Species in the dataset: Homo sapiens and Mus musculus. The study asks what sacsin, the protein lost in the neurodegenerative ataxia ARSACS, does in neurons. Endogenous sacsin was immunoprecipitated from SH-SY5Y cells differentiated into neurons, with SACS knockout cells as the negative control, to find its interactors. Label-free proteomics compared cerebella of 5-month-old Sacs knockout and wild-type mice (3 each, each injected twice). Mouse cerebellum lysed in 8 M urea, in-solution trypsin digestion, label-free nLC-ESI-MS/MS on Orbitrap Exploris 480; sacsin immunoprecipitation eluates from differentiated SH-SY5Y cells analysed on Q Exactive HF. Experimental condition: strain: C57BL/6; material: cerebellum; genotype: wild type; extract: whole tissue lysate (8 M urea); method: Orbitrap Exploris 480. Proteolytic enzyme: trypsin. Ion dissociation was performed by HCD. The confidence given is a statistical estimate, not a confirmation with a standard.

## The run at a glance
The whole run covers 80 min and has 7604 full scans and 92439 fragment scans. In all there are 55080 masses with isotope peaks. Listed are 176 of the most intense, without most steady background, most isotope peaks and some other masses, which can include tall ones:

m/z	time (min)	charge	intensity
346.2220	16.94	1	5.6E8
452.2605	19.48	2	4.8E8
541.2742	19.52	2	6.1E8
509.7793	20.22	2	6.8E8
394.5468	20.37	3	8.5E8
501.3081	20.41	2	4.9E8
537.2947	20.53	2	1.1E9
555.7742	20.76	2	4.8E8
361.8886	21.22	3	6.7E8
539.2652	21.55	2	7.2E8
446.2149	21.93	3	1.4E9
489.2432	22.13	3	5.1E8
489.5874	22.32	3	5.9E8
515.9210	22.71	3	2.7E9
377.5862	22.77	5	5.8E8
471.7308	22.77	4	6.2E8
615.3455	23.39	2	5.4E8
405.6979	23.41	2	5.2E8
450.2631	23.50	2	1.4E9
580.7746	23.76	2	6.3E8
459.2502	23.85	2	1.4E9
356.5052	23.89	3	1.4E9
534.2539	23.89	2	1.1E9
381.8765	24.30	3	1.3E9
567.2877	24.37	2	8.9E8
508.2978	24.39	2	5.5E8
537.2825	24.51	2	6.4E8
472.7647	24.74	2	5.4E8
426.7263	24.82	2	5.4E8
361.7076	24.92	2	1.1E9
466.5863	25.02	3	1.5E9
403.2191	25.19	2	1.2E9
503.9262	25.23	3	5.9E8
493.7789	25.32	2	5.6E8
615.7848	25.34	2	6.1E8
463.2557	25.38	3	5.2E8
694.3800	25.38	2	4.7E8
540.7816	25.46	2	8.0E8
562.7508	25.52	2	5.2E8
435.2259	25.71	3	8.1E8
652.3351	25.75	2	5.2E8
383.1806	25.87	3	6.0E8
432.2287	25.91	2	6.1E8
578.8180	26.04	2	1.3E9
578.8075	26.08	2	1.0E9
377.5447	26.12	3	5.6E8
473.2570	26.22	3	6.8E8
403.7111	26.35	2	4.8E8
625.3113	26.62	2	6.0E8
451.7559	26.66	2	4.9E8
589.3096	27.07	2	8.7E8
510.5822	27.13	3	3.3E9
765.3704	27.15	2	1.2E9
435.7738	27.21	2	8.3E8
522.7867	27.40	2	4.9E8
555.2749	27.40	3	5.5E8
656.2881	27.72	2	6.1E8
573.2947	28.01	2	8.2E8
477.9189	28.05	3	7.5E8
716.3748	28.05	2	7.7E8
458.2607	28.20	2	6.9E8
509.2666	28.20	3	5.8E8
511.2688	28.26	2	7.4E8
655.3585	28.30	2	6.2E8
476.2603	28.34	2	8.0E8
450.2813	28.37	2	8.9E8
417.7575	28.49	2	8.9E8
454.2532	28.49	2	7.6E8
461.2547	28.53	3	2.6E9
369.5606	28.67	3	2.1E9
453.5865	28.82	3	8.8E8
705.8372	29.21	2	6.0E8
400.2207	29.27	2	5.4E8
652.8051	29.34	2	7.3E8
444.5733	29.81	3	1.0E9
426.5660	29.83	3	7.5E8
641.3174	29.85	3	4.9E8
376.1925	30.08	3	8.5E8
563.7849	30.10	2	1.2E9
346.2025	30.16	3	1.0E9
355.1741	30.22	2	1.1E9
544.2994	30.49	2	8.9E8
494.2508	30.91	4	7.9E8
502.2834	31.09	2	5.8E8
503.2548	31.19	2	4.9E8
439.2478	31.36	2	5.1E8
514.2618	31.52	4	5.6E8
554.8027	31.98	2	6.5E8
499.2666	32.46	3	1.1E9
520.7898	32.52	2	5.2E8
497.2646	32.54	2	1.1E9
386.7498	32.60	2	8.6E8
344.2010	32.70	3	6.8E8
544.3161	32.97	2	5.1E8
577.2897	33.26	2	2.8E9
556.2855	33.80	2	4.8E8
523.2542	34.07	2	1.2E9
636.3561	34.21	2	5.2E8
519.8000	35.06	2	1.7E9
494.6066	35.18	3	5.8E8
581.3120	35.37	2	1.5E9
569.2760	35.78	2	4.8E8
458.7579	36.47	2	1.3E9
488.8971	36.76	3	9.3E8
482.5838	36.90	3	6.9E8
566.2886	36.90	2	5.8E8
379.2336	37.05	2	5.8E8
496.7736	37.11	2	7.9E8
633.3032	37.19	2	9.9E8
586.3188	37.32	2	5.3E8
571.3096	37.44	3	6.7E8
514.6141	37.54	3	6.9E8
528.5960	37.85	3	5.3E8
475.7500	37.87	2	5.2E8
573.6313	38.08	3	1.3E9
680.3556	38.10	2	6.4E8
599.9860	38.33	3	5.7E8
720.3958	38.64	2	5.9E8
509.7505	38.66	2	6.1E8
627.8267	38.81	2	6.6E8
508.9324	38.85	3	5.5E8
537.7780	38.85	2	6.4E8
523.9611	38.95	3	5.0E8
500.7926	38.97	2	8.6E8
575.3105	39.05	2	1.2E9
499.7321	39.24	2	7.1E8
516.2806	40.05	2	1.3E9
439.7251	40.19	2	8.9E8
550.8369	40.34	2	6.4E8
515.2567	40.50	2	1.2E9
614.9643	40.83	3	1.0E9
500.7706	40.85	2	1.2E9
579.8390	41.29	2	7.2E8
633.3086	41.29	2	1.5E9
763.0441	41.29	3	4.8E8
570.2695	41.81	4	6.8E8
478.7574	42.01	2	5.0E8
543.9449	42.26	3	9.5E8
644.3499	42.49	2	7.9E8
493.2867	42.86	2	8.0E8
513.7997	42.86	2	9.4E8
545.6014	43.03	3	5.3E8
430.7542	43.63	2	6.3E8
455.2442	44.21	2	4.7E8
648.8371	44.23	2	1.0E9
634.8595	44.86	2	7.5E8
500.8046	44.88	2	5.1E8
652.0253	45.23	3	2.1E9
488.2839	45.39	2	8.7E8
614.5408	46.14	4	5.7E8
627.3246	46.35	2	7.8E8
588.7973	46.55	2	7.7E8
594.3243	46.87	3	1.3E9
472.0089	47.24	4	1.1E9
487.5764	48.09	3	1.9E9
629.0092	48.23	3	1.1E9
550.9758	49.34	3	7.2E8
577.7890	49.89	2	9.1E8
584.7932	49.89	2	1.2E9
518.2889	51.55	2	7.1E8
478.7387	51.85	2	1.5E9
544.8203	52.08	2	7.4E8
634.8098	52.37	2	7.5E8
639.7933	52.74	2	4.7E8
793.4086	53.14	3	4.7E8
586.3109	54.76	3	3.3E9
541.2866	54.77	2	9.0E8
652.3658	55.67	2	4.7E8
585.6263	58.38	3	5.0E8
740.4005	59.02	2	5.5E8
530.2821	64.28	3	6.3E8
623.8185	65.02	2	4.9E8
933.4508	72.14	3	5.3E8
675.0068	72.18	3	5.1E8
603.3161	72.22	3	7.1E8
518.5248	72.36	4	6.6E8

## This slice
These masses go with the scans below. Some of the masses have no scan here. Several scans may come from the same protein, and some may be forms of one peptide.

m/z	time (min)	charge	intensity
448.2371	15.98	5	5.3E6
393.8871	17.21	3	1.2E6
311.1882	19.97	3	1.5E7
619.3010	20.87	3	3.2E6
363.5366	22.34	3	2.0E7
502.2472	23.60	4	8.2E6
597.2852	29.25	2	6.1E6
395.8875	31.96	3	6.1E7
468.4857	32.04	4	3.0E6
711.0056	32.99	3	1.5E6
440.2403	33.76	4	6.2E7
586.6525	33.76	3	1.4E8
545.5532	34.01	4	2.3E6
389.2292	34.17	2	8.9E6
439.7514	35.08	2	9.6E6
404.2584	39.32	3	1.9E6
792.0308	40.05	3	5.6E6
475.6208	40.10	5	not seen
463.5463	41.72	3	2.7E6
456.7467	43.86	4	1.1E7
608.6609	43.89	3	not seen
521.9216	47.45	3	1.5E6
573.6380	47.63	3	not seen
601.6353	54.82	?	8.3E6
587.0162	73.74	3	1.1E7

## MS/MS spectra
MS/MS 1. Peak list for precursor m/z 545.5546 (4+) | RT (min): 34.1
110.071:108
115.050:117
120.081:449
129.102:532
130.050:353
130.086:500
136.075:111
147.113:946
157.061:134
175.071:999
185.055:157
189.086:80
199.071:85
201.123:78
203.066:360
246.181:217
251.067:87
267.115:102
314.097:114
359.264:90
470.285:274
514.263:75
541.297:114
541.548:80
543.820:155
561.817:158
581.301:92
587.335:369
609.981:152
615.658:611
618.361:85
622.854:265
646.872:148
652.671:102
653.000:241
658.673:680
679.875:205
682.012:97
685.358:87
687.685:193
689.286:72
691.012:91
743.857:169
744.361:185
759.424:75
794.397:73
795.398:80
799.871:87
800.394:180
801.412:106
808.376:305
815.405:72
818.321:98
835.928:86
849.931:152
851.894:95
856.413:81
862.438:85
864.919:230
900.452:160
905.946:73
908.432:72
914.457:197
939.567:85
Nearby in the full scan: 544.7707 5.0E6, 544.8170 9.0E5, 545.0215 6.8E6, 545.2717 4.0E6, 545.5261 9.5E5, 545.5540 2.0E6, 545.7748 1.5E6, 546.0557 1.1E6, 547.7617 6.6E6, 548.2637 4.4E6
Peptide: RDLEIERPILGQNDNRLK
Conf.: probable, 90%
From: Protein NDRG3 (Ndrg3, Q9QYF9)
Fragment assignments: y1+ 147.11; y1-H2O+ 129.10; y1-NH3+ 130.09; b9++ 561.82; b11++ 646.87; precursor-NH3++++ 541.30; b10++ 618.36; precursor-NH3++++ isotope 541.55; b4+ 514.26

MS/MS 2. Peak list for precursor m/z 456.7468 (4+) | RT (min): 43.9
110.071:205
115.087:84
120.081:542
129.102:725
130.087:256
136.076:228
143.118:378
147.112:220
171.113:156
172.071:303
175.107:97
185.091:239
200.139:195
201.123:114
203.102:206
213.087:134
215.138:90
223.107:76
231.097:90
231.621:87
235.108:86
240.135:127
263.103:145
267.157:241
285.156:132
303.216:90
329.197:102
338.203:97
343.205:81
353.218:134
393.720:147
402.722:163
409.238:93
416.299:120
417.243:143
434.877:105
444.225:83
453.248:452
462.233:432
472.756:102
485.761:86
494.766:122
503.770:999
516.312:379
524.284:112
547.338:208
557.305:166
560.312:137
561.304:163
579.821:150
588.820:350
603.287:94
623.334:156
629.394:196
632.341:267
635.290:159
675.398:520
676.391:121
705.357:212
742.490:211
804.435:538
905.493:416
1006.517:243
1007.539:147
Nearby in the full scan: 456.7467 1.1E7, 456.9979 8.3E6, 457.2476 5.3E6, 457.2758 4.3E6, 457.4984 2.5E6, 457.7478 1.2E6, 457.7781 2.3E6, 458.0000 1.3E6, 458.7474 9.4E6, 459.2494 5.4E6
Peptide: AKFDVSGLTTEQMLRK
Conf.: secure, 99%
From: Exopolyphosphatase PRUNE1 (Prune1, Q8BIW1)
Fragment assignments: y8++ 503.77; y1-H2O+ 129.10; imm(F) 120.08; y6+ 804.44; y5+ 675.40; y7++ 453.25; b4+ 462.23; y7+ 905.49; internal-GL-CO 143.12; y10++ 588.82; y11++ 632.34; y1-NH3+ 130.09; internal-TT-H2O 185.09; y1+ 147.11; b7+ 705.36; y4+ 547.34; internal-TT 203.10; b2+ 200.14; y6++ 402.72; b5+ 561.30; y11-H2O++ 623.33; internal-GL 171.11; y10-H2O++ 579.82; y6-H2O++ 393.72; internal-FD 263.10; y9++ 560.31; internal-TE-H2O 213.09; y8-H2O++ 494.77; y3+ 416.30; b3-H2O+ 329.20; internal-TT-CO 175.11; y5++ 338.20; y2+ 303.22; internal-LT 215.14; internal-TE 231.10; b4++ 231.62; internal-FD-CO 235.11; b4-H2O+ 444.23; b4-NH3++ 223.11

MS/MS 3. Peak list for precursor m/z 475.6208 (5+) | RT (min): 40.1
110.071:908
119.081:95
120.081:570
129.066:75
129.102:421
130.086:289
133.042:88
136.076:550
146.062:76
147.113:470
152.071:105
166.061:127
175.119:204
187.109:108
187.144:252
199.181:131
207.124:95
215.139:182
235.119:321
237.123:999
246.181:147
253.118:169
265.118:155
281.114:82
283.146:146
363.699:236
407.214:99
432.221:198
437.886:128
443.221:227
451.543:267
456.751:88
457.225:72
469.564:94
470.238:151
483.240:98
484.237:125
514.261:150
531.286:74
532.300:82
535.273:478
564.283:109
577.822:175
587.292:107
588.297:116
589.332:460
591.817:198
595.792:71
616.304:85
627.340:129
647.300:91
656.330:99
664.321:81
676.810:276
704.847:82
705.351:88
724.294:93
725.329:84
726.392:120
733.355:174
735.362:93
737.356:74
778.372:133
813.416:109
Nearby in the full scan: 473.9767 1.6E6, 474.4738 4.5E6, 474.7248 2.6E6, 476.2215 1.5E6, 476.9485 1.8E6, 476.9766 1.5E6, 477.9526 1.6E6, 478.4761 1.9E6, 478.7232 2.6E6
Peptide: RIDDGHRLC[Carbamidomethyl]NDLMSC[Carbamidomethyl]VQER
Conf.: probable, 90%
From: Protein kinase C and casein kinase substrate in neurons protein 1 (Pacsin1, Q61644)
Fragment assignments: imm(H) 110.07; b11++ 676.81; b11+++ 451.54; y1+ 175.12; y3+ 432.22; b12++ 733.36; y4-NH3+ 514.26; imm(C(cam)) 133.04; y4+ 531.29

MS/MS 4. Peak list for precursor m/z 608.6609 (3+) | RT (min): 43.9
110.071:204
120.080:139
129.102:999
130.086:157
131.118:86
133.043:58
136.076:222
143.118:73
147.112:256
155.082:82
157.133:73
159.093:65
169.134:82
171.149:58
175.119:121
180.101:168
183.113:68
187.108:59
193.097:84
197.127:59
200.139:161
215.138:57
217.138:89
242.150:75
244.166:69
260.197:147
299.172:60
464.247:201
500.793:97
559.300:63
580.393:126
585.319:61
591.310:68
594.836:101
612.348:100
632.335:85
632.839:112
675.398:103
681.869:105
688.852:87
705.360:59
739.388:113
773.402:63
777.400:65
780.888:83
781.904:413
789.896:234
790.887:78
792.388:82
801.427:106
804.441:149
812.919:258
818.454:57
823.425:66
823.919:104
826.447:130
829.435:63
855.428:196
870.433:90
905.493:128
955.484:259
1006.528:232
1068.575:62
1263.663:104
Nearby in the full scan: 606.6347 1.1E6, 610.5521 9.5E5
The same neutral mass as scan 2, at another charge and at about the same time. The peaks in common include scan 2's b2+, b7+, y1+, y5+, y6+, y7+ and y11++.
Peptide: AKFDVSGLTTEQMLRK
Conf.: secure, 99%
From: Exopolyphosphatase PRUNE1 (Prune1, Q8BIW1)
Fragment assignments: y1-H2O+ 129.10; y14++ 812.92; y1+ 147.11; y8+ 1006.53; b2+ 200.14; y1-NH3+ 130.09; y6+ 804.44; imm(F) 120.08; y7+ 905.49; y13++ 739.39; y11++ isotope 632.84; b8-NH3+ 801.43; y12++ 681.87; y11+ 1263.66; y5+ 675.40; y11++ 632.34; b2-NH3+ 183.11; b7+ 705.36; b8+ 818.45

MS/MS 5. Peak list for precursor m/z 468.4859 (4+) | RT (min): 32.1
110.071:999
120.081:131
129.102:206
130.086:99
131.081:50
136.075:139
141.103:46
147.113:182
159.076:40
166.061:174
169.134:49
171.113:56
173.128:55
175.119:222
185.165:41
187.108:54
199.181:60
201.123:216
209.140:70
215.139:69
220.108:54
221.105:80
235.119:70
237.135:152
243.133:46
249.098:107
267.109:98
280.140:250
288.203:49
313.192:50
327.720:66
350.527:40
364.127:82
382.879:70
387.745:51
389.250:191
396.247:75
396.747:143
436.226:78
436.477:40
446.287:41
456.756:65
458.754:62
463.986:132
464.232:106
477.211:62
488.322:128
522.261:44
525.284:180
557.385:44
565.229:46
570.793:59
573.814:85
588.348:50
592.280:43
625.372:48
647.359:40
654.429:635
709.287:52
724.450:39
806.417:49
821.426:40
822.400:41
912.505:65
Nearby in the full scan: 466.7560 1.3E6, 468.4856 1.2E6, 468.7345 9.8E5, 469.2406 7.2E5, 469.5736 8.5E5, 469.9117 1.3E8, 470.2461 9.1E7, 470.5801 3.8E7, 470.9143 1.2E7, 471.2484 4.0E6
Peptide: EHDIETPHGMVHVTIR
Conf.: secure, 99%
From: Protein NDRG3 (Ndrg3, Q9QYF9)
Fragment assignments: imm(H) 110.07; y1+ 175.12; internal-VT 201.12; y3+ 389.25; y9++ 525.28; internal-VH 237.14; precursor-H2O++++ 463.99; y4+ 488.32; b2-H2O+ 249.10; precursor-NH3++++ 464.23; b2+ 267.11; y10++ 573.81; b3-H2O+ 364.13; y15++++ 436.23; internal-VH-CO 209.14; internal-PH 235.12; y10+++ 382.88; internal-TI 215.14; y8+ 912.51; y8++ 456.76; b4-H2O+ 477.21; internal-VT-CO 173.13; y5++ 313.19; y2+ 288.20; y5+ 625.37; internal-IE 243.13; y15++++ isotope 436.48; y9+++ 350.53; y6+ 724.45

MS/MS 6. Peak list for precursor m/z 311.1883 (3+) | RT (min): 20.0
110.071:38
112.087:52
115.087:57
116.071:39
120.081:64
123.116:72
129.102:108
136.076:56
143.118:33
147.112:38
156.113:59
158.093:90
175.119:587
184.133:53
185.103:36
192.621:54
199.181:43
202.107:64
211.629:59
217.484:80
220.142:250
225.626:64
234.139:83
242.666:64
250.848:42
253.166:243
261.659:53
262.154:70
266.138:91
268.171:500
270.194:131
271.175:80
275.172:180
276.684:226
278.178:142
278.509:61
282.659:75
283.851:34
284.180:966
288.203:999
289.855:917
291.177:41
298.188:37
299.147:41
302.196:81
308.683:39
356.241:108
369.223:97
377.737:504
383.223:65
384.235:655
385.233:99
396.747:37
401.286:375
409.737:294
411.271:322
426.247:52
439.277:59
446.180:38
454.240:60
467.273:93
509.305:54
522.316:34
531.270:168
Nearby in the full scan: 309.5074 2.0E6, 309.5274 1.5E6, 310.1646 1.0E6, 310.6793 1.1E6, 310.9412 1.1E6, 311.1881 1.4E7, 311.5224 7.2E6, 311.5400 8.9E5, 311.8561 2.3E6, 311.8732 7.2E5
Peptide: LRNM[Oxidation]LIR
Conf.: secure, 99%
From: Septin-5 (Septin5, Q9Z2Q6) (or a close relative)
Fragment assignments: y2+ 288.20; precursor-CH4SO+++ 289.86; b3+ 384.24; y1+ 175.12; y6-CH4SO++ 377.74; y3+ 401.29; y6++ 409.74; b2-NH3+ 253.17; b4+ 531.27; b2+ 270.19; a3+ 356.24; b4-CH4SO+ 467.27; b4++ 266.14; y1-NH3+ 158.09; y2-NH3+ 271.18; b3++ 192.62; imm(R-NH3) 112.09

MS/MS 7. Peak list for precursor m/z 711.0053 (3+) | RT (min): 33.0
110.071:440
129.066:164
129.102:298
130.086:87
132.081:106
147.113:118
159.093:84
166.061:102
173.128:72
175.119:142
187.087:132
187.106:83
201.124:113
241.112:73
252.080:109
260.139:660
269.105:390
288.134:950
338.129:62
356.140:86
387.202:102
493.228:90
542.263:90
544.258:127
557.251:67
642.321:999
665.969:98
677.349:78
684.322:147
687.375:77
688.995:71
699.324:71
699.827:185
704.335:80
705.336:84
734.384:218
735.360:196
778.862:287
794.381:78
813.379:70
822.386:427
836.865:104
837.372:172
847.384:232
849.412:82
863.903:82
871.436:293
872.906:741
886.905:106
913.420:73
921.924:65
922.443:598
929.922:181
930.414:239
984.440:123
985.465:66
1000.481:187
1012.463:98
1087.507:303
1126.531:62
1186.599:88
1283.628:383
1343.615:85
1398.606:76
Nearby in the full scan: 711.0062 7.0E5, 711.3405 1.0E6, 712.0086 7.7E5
Peptide: TWVTSSADPVSEHGGSTSAVR
Conf.: secure, 99%
From: 182 kDa tankyrase-1-binding protein (Tnks1bp1, P58871)
Fragment assignments: y13++ 642.32; b2+ 288.13; y18++ 872.91; a2+ 260.14; y19++ 922.44; imm(H) 110.07; y17++ 822.39; y13+ 1283.63; y11+ 1087.51; y9+ 871.44; y16++ 778.86; y8+ 734.38; y15++ 735.36; y10+ 1000.48; y14++ 699.83; y1+ 175.12; y11++ 544.26; internal-VT 201.12; b3+ 387.20; y12+ 1186.60; precursor-NH3+++ 705.34; imm(W) 159.09; internal-VS 187.11; y18-H2O++ 863.90; y7+ 677.35; y19-H2O++ 913.42; internal-VT-CO 173.13; b13++ 699.32; y17-H2O++ 813.38

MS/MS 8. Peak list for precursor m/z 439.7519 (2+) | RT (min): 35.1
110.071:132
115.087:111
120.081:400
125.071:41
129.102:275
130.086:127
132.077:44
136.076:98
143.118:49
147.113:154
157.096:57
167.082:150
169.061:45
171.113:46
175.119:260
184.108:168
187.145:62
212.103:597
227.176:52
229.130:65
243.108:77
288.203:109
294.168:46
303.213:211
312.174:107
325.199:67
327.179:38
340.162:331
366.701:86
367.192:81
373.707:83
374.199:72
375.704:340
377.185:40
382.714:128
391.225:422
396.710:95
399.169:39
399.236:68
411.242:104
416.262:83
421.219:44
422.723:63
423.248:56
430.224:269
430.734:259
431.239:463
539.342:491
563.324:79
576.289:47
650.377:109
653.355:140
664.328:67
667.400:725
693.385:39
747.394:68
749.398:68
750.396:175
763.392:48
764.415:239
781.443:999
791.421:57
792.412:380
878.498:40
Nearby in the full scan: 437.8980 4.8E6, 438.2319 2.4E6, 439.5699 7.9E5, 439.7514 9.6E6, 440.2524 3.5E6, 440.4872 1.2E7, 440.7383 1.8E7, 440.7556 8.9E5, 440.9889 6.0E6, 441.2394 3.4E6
Peptide: PNQVHRK
Conf.: probable, 95%
From: Septin-5 (Septin5, Q9Z2Q6) (or a close relative)
Fragment assignments: y6+ 781.44; y5+ 667.40; b2+ 212.10; y4+ 539.34; precursor-NH3++ 431.24; y6++ 391.23; b3+ 340.16; y1-H2O+ 129.10; y6-NH3+ 764.42; y2+ 303.21; a2+ 184.11; y1+ 147.11; imm(H) 110.07; y6-NH3++ 382.71; y1-NH3+ 130.09; y5-NH3+ 650.38; b6++ 366.70; internal-NQ 243.11; y3-NH3+ 423.25; b5+ 576.29; internal-HR 294.17; b4-H2O+ 421.22; precursor+ 878.50

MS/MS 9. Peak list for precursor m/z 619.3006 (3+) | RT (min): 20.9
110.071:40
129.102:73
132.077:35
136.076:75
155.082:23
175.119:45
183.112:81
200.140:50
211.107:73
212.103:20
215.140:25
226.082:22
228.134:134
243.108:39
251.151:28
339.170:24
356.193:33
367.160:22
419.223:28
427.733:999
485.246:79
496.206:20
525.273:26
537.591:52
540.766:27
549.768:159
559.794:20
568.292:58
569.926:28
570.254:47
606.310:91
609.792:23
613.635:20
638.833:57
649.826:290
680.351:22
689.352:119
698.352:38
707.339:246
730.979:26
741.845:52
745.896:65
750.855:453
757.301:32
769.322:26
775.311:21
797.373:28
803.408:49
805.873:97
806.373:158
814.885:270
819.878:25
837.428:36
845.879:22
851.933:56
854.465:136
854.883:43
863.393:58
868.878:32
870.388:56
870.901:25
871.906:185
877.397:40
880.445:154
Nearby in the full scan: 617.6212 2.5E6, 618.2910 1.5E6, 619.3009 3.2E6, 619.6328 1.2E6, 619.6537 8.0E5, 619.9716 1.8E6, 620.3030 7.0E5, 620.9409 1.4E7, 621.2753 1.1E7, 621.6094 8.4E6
Peptide: LNQSDSIEDPNSPAGRR
Conf.: secure, 99%
From: Protein Hook homolog 3 (Hook3, Q8BUK6)
Fragment assignments: y8++ 427.73; y14++ 750.86; y12++ 649.83; y15++ 814.89; y13++ 707.34; y16++ 871.91; y10++ 549.77; y15-NH3++ 806.37; y8+ 854.47; b2+ 228.13; y15-H2O++ 805.87; y11++ 606.31; y9++ 485.25; b2-NH3+ 211.11; y16-NH3++ 863.39; b8-NH3+ 870.39; y14-H2O++ 741.85; a2+ 200.14; y1+ 175.12; internal-NQ 243.11; y8-NH3+ 837.43; b3+ 356.19; y8-NH3++ 419.22; y10-H2O++ 540.77; b3-NH3+ 339.17; internal-PN 212.10

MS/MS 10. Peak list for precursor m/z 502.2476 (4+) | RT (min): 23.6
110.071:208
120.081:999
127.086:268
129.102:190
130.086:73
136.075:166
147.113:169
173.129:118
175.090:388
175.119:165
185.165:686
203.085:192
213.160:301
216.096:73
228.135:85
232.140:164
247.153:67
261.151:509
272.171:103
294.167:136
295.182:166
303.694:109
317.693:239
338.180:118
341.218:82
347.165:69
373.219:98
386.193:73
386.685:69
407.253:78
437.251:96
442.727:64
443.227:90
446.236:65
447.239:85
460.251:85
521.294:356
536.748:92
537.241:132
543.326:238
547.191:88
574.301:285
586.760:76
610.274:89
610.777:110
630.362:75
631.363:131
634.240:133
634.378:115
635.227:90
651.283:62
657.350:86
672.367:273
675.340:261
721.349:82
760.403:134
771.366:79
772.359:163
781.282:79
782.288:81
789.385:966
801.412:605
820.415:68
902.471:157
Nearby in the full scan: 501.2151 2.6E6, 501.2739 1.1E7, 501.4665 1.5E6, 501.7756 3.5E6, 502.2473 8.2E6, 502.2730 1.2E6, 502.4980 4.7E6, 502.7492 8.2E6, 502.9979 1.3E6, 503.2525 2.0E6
Peptide: RHLNLAENSSYM[Oxidation]HVYR
Conf.: secure, 99%
From: Protein kinase C and casein kinase substrate in neurons protein 1 (Pacsin1, Q61644)
Fragment assignments: b4++ 261.15; b4+ 521.29; b5++ 317.69; imm(H) 110.07; imm(Y) 136.08; y1+ 175.12; b2+ 294.17; y2+ 338.18; b5+ 634.38; y3+ 437.25; y5-CH4SO+ 657.35; y5+ 721.35; internal-LNL 341.22; b3+ 407.25; y9++ 586.76; y6-CH4SO+ 820.42; y10++ 651.28

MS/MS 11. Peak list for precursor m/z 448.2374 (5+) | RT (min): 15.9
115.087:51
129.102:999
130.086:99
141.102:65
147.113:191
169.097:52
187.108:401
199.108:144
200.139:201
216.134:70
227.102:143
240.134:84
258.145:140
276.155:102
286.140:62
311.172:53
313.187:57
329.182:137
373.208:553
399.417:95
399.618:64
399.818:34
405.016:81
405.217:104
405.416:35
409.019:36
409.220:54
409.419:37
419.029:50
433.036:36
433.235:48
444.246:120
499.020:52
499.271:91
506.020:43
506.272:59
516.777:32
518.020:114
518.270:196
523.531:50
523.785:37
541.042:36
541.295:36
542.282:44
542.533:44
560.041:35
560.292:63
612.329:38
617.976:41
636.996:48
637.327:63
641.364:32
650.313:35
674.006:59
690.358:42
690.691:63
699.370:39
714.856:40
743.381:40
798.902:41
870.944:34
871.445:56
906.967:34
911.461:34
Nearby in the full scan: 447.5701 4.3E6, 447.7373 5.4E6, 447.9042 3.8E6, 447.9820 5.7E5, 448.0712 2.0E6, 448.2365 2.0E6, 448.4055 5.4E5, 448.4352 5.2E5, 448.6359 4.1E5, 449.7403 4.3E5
Peptide: unknown

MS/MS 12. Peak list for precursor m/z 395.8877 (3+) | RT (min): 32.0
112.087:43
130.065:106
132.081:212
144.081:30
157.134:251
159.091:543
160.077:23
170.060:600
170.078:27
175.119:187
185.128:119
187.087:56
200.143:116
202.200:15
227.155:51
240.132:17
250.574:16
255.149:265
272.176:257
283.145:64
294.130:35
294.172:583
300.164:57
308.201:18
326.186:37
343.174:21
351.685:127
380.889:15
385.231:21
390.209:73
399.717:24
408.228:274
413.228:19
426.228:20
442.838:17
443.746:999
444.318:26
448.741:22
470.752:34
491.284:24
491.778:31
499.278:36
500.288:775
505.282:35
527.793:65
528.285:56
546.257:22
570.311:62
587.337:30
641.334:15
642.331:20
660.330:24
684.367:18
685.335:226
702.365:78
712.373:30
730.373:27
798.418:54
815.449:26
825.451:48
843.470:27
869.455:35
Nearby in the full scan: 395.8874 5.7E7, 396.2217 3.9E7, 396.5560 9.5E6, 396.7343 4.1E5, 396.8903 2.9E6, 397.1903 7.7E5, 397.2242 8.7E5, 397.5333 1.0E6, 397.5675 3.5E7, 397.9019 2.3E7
Peptide: WLAIDANARR
Conf.: secure, 99%
From: Importin subunit beta-1 (Kpnb1, P70168)
Fragment assignments: y8++ 443.75; y9++ 500.29; y5++ 294.17; imm(W) 159.09; y7++ 408.23; a2+ 272.18; internal-LA-CO 157.13; y6-NH3+ 685.34; y1+ 175.12; y6++ 351.69; internal-LA 185.13; y6+ 702.37; precursor-NH3+++ 390.21; y5-NH3+ 570.31; y7-NH3+ 798.42; imm(R-NH3) 112.09; y4-NH3+ 499.28; y8-NH3+ 869.46; y9-NH3++ 491.78; y5+ 587.34; y7+ 815.45; y7-NH3++ 399.72; y9-H2O++ 491.28; y6-NH3++ 343.17; y3-NH3+ 385.23; internal-ANAR 413.23

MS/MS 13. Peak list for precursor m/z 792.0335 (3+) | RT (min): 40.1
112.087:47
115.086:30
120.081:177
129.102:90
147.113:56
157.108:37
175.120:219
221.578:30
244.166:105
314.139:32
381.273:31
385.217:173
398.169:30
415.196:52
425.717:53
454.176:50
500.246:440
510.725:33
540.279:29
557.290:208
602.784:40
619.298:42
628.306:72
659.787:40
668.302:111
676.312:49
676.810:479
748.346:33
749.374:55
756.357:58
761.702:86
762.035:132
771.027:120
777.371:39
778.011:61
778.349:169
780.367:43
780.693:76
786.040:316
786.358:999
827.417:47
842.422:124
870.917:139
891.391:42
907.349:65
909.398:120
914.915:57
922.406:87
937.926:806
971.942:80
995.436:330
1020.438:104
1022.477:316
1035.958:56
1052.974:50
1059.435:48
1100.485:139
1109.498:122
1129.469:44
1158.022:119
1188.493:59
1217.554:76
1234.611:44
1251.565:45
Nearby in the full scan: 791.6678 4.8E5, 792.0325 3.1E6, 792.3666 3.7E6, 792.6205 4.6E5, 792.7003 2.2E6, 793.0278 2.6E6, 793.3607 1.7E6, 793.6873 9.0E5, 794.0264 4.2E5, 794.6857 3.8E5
Peptide: RIDDGHRLC[Carbamidomethyl]NDLMSC[Carbamidomethyl]VQER
Conf.: secure, 99%
From: Protein kinase C and casein kinase substrate in neurons protein 1 (Pacsin1, Q61644)
Fragment assignments: precursor-NH3+++ 786.36; y15++ 937.93; b11++ 676.81; b4+ 500.25; y16++ 995.44; precursor-H2O+++ 786.04; y8+ 1022.48; y1+ 175.12; b3+ 385.22; y6+ 778.35; b18++ 1100.49; y18++ 1109.50; y7+ 909.40; b11-NH3++ 668.30; b15++ 922.41; b16++ 971.94; b17++ 1035.96; b7++ 425.72; y3-NH3+ 415.20; b6-H2O+ 676.31; imm(R-NH3) 112.09; y10+ 1251.57; b10++ 619.30; y7-H2O+ 891.39; y1-H2O+ 157.11

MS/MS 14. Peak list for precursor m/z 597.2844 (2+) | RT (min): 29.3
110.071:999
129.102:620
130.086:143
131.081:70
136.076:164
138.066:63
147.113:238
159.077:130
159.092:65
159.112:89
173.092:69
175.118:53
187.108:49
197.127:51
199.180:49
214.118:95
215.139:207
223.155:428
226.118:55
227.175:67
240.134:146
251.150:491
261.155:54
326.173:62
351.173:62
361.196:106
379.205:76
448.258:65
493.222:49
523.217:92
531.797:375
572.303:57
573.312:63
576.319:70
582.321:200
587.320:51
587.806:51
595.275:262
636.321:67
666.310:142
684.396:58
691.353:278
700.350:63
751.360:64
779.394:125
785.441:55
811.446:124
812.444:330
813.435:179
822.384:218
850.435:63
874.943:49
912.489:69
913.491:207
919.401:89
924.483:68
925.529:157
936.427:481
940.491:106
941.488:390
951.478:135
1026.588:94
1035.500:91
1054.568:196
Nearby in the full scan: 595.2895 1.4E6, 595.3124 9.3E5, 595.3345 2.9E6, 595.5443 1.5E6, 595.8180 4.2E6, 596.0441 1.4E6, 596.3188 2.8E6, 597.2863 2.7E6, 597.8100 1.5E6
Peptide: ASVNMDQAMVK
Conf.: secure, 99%
From: Disks large-associated protein 1 (Dlgap1, Q9D415)
Fragment assignments: y1-H2O+ 129.10; y8+ 936.43; y6+ 691.35; y1+ 147.11; y7+ 822.38; b3-H2O+ 240.13; y1-NH3+ 130.09; b2+ 159.08; y9+ 1035.50; y8-NH3+ 919.40; a2+ 131.08; y5+ 576.32; y4+ 448.26

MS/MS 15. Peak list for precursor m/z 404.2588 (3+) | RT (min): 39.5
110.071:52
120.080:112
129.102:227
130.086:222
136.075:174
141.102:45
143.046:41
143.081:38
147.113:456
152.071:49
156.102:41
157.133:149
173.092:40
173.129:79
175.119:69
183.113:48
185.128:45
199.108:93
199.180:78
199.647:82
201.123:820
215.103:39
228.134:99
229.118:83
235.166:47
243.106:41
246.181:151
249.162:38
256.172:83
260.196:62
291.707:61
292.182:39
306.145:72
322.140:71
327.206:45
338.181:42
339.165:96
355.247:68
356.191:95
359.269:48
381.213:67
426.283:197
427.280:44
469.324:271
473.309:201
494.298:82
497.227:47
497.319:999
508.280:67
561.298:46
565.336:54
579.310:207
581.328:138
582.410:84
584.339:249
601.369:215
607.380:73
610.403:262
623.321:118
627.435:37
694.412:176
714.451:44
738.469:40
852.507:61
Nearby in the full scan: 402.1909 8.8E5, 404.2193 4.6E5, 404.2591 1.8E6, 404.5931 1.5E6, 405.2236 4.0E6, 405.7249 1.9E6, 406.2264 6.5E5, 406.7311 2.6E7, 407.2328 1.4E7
Peptide: VRVAALQNLVK
Conf.: secure, 99%
From: Importin subunit beta-1 (Kpnb1, P70168)
Fragment assignments: b5+ 497.32; y1+ 147.11; a5+ 469.32; b6+ 610.40; y5-NH3+ 584.34; y1-H2O+ 129.10; y1-NH3+ 130.09; y5+ 601.37; y4+ 473.31; b4+ 426.28; y2+ 246.18; internal-AL-CO 157.13; b2-NH3++ 120.08; internal-NL 228.13; internal-LQN 356.19; a6+ 582.41; b3+ 355.25; b8+ 852.51; y3+ 359.27; internal-AL 185.13; y6+ 714.45; b7+ 738.47; b5++ 249.16; internal-AA 143.08

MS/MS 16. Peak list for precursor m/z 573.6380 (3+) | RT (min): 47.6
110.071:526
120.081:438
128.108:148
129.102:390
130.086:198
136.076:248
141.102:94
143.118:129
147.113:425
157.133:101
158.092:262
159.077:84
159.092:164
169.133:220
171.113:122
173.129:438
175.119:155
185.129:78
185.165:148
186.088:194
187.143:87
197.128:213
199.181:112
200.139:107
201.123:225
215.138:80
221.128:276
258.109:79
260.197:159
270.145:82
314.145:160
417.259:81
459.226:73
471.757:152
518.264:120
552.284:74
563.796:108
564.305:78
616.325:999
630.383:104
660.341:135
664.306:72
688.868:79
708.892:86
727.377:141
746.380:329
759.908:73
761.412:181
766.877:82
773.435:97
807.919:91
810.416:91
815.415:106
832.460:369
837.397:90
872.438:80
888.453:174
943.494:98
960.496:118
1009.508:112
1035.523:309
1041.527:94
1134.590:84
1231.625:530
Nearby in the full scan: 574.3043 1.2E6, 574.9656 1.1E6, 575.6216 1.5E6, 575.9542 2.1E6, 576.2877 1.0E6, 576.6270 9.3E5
Peptide: VTSSIPVFDLQDGGRK
Conf.: secure, 99%
From: Pogo transposable element with ZNF domain (POGZ, Q7Z3K3, Homo sapiens)
Fragment assignments: y11++ 616.33; a2+ 173.13; imm(F) 120.08; y1+ 147.11; y1-H2O+ 129.10; y9+ 1035.52; b2+ 201.12; y1-NH3+ 130.09; y8+ 888.45; y6+ 660.34; y9++ 518.26; y15++ 810.42; y10+ 1134.59; b3-H2O+ 270.15; y4+ 417.26; internal-PVFD 459.23

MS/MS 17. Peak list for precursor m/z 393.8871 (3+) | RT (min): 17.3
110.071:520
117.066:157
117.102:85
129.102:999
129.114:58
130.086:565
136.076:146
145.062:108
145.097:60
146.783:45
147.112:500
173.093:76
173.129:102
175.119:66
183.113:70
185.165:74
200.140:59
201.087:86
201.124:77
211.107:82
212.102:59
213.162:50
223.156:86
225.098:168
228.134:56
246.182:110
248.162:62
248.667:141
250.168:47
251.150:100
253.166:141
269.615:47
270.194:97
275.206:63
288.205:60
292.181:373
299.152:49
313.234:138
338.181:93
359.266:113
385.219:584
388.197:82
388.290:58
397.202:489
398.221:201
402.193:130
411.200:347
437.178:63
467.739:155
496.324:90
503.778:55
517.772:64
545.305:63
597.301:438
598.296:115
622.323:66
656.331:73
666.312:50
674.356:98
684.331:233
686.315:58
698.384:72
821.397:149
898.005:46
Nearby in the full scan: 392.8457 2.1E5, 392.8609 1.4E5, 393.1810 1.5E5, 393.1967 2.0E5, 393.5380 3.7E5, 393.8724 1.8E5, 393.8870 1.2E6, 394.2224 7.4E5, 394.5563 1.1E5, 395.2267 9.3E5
Peptide: LRDPDSHIVK
Conf.: secure, 99%
From: KIF-binding protein (Kifbp, Q6ZPU9)
Fragment assignments: y1-H2O+ 129.10; b3+ 385.22; y1-NH3+ 130.09; imm(H) 110.07; y1+ 147.11; b5+ 597.30; y5++ 292.18; b7++ 411.20; b6+ 684.33; y7++ 398.22; internal-SH 225.10; b8++ 467.74; b7+ 821.40; y4++ 248.67; b2-NH3+ 253.17; b7-H2O++ 402.19; y3+ 359.27; y2+ 246.18; internal-HI 251.15; b2+ 270.19; internal-SHI 338.18; y4+ 496.32; internal-HI-CO 223.16; internal-IV-CO 185.17; y6+ 698.38; internal-PDSH 437.18; imm(R) 129.11; internal-IV 213.16; b6-H2O+ 666.31; b5++ 299.15

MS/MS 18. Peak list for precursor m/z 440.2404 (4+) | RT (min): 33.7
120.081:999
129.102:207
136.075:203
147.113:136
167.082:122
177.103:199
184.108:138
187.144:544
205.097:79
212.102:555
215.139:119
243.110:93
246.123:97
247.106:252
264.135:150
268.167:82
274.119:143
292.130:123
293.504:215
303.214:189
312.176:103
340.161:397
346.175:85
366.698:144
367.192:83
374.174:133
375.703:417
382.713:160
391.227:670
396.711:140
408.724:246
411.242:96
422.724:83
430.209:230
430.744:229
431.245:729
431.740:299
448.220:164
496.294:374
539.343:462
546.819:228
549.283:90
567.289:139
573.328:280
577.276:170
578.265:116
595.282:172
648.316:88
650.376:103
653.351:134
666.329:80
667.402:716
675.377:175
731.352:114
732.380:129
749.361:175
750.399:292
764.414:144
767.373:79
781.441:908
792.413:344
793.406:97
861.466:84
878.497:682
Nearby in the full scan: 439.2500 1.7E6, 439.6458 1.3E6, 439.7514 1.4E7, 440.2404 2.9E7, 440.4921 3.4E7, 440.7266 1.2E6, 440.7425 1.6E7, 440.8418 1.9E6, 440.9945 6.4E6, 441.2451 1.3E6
Compared with scan 8, the neutral mass is about 879.44 Da heavier. Recurring here: that scan's y1+, y2+, y4+, y5+, y6+ and y6++.
Peptide: QYVGFATLPNQVHRK
Conf.: secure, 99%
From: Septin-5 (Septin5, Q9Z2Q6)
Fragment assignments: imm(F) 120.08; y6+ 781.44; y5+ 667.40; y7+ 878.50; y6++ 391.23; internal-PN 212.10; internal-TL-CO 187.14; y4+ 539.34; internal-PNQ 340.16; y8++ 496.29; y10-H2O++ 573.33; b4-H2O+ 430.21; y9++ 546.82; y7+++ 293.50; y1-H2O+ 129.10; imm(Y) 136.08; internal-GF-CO 177.10; y2+ 303.21; y12-H2O++ 675.38; b7-H2O+ 749.36; b5-H2O+ 577.28; b4+ 448.22; y6-NH3++ 382.71; a2+ 264.14; y6-NH3+ 764.41; b2-H2O+ 274.12; internal-PN-CO 184.11; y1+ 147.11; b3-NH3+ 374.17; b2+ 292.13; internal-TL 215.14; b5-NH3+ 578.27; y5-NH3+ 650.38; internal-NQ 243.11; b6-H2O+ 648.32; y7-NH3+ 861.47; b6+ 666.33; b7+ 767.37; internal-GF 205.10

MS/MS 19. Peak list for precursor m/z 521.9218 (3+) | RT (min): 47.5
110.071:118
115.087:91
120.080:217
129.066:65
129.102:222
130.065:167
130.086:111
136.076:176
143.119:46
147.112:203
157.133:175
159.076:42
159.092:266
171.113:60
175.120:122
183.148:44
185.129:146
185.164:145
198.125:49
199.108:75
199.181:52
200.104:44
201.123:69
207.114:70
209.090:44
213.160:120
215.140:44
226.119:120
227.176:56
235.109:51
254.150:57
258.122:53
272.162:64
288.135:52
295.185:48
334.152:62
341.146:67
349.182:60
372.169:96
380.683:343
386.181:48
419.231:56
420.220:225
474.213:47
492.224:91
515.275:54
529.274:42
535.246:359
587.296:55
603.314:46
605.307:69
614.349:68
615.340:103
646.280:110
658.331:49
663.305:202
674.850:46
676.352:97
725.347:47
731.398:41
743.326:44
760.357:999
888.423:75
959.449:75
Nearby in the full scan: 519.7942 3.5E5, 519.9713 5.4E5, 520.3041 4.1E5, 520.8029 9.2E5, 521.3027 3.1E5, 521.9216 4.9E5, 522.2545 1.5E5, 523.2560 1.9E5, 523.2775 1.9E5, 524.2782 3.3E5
Peptide: LASFWAQPQDASSR
Conf.: secure, 99%
From: Acylglycerol kinase, mitochondrial (Agk, Q9ESW4)
Fragment assignments: y7+ 760.36; y5+ 535.25; y7++ 380.68; imm(W) 159.09; y4+ 420.22; imm(F) 120.08; y6+ 663.31; a2+ 157.13; b2+ 185.13; y1+ 175.12; internal-QP 226.12; y6-NH3+ 646.28; b6+ 676.35; y7-NH3++ 372.17; internal-ASFW 492.22; y9+ 959.45; y8+ 888.42; internal-SF-CO 207.11; b5+ 605.31; internal-PQD 341.15; b3+ 272.16; y3+ 349.18; b3-H2O+ 254.15; b4+ 419.23; b5-H2O+ 587.30; internal-WA 258.12; internal-SF 235.11; internal-QP-CO 198.13; b6-H2O+ 658.33; internal-WAQ 386.18; y7-NH3+ 743.33; internal-AQ 200.10; internal-AS 159.08

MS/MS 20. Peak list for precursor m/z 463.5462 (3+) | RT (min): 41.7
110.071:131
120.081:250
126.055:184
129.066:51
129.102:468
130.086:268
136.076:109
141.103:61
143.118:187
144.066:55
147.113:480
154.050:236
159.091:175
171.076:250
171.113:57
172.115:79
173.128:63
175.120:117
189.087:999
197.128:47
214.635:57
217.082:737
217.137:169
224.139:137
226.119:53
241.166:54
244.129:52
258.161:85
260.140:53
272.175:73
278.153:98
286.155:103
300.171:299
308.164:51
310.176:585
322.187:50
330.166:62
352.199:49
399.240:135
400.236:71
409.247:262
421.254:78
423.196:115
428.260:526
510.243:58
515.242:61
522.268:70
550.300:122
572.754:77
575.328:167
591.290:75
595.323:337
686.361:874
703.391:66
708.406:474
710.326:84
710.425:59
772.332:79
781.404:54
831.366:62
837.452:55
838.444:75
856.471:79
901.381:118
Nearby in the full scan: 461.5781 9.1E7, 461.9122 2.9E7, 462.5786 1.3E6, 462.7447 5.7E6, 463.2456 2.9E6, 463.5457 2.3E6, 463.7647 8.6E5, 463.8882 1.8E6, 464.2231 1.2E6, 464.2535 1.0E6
Peptide: MLDKEDFTMMK
Conf.: probable, 90%
From: Glycogen [starch] synthase, muscle (Gys1, Q9Z1E4)
Fragment assignments: y1+ 147.11; y1-H2O+ 129.10; y1-NH3+ 130.09; imm(F) 120.08; a2+ 217.14; y7+ 901.38; y2+ 278.15; y6+ 772.33; y9++ 572.75; y8++ 515.24; y4+ 510.24

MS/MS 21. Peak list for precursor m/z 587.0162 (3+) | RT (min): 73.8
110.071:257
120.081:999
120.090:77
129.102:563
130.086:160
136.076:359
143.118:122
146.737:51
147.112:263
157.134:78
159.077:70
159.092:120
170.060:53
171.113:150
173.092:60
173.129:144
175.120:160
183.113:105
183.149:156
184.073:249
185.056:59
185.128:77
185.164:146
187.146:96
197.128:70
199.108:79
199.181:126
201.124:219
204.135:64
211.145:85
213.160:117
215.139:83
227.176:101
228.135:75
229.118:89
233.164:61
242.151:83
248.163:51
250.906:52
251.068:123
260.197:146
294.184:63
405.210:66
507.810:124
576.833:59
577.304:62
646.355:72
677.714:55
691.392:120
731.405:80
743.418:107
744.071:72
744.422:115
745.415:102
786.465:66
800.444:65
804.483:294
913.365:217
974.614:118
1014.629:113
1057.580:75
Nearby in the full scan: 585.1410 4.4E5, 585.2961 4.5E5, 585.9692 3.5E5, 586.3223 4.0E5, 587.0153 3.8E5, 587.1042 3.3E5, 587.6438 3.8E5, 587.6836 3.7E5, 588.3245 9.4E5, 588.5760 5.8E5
Peptide: GALQYLVPILTQTLTK
Conf.: probable, 90%
From: Importin subunit beta-1 (Kpnb1, P70168)
Fragment assignments: y1-H2O+ 129.10; imm(Y) 136.08; y7+ 804.48; y1+ 147.11; y1-NH3+ 130.09; y9++ 507.81; y6+ 691.39; y9+ 1014.63; b7+ 745.42; b3+ 242.15; b6+ 646.36; internal-LQY 405.21; y7-H2O+ 786.47; y2+ 248.16

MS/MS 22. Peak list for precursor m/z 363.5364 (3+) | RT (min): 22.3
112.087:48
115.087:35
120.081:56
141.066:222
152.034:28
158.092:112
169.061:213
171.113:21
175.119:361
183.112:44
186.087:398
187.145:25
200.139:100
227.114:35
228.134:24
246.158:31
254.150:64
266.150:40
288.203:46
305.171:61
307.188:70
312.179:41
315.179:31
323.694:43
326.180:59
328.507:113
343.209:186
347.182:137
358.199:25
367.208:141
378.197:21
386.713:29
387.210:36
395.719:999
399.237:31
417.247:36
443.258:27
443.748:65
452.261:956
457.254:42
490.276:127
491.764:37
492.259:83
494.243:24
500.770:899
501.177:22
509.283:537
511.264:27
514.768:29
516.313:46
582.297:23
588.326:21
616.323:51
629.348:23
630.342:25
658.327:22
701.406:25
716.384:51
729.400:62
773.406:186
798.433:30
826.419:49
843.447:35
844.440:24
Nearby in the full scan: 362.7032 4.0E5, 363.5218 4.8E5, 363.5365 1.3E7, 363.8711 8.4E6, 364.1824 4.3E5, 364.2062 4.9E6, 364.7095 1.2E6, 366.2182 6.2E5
Peptide: ANLGSRFPAR
Conf.: secure, 99%
From: Heparin binding growth factor (Hdgf, A0AA74KSY4)
Fragment assignments: y7++ 395.72; y8++ 452.26; y9-NH3++ 500.77; y9++ 509.28; b2+ 186.09; y1+ 175.12; b2-NH3+ 169.06; y7-NH3+ 773.41; y3+ 343.21; y6++ 367.21; y4+ 490.28; a2+ 158.09; internal-NL-CO 200.14; y8-NH3++ 443.75; y3-NH3+ 326.18; imm(F) 120.08; y6-NH3+ 716.38; b8-NH3+ 826.42; imm(R-NH3) 112.09; y5++ 323.69; y7-NH3++ 387.21; b8+ 843.45; y2+ 246.16; y5-NH3++ 315.18; y7-H2O++ 386.71; y8-H2O++ 443.26; y6-H2O++ 358.20; internal-NL 228.13; b6-NH3+ 582.30; y5-NH3+ 629.35; internal-LG 171.11

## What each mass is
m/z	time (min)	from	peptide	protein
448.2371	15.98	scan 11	not assigned	-
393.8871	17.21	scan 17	LRDPDSHIVK	Kifbp
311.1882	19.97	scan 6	LRNM[Oxidation]LIR	Septin5 (or a close relative)
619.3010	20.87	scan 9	LNQSDSIEDPNSPAGRR	Hook3
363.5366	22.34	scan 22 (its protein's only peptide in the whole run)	ANLGSRFPAR	Hdgf (rests on one peptide)
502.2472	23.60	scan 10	RHLNLAENSSYM[Oxidation]HVYR	Pacsin1
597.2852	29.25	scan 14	ASVNMDQAMVK	Dlgap1
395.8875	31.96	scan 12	WLAIDANARR	Kpnb1
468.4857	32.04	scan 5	EHDIETPHGMVHVTIR	Ndrg3
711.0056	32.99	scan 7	TWVTSSADPVSEHGGSTSAVR	Tnks1bp1
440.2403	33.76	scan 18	QYVGFATLPNQVHRK	Septin5
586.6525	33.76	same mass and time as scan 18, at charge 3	QYVGFATLPNQVHRK	Septin5
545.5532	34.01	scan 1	RDLEIERPILGQNDNRLK	Ndrg3
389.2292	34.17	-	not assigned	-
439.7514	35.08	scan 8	PNQVHRK	Septin5 (or a close relative)
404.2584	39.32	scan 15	VRVAALQNLVK	Kpnb1
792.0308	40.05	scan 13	RIDDGHRLC[Carbamidomethyl]NDLMSC[Carbamidomethyl]VQER	Pacsin1
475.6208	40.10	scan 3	RIDDGHRLC[Carbamidomethyl]NDLMSC[Carbamidomethyl]VQER	Pacsin1
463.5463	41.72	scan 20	MLDKEDFTMMK	Gys1
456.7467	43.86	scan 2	AKFDVSGLTTEQMLRK	Prune1
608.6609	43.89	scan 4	AKFDVSGLTTEQMLRK	Prune1
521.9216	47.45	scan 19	LASFWAQPQDASSR	Agk
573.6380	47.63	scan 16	VTSSIPVFDLQDGGRK	POGZ
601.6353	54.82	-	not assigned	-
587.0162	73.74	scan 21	GALQYLVPILTQTLTK	Kpnb1

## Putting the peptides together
- Scans 1 and 5: 2 peptides of Protein NDRG3 (Ndrg3, Q9QYF9). These scans cover residues 32-47 and 233-250 of its 375 residues.
- Scans 3, 10 and 13: 2 peptides of Protein kinase C and casein kinase substrate in neurons protein 1 (Pacsin1, Q61644). These scans cover residues 28-46 and 251-266 of its 441 residues.
- Scans 6, 8 and 18: 3 peptides of Septin-5 (Septin5, Q9Z2Q6). These scans cover residues 23-37 and 283-289 of its 369 residues. 2 of the peptides could also come from a close relative.
- Scans 12, 15 and 21: 3 peptides of Importin subunit beta-1 (Kpnb1, P70168). These scans cover residues 80-89, 233-243 and 317-332 of its 876 residues.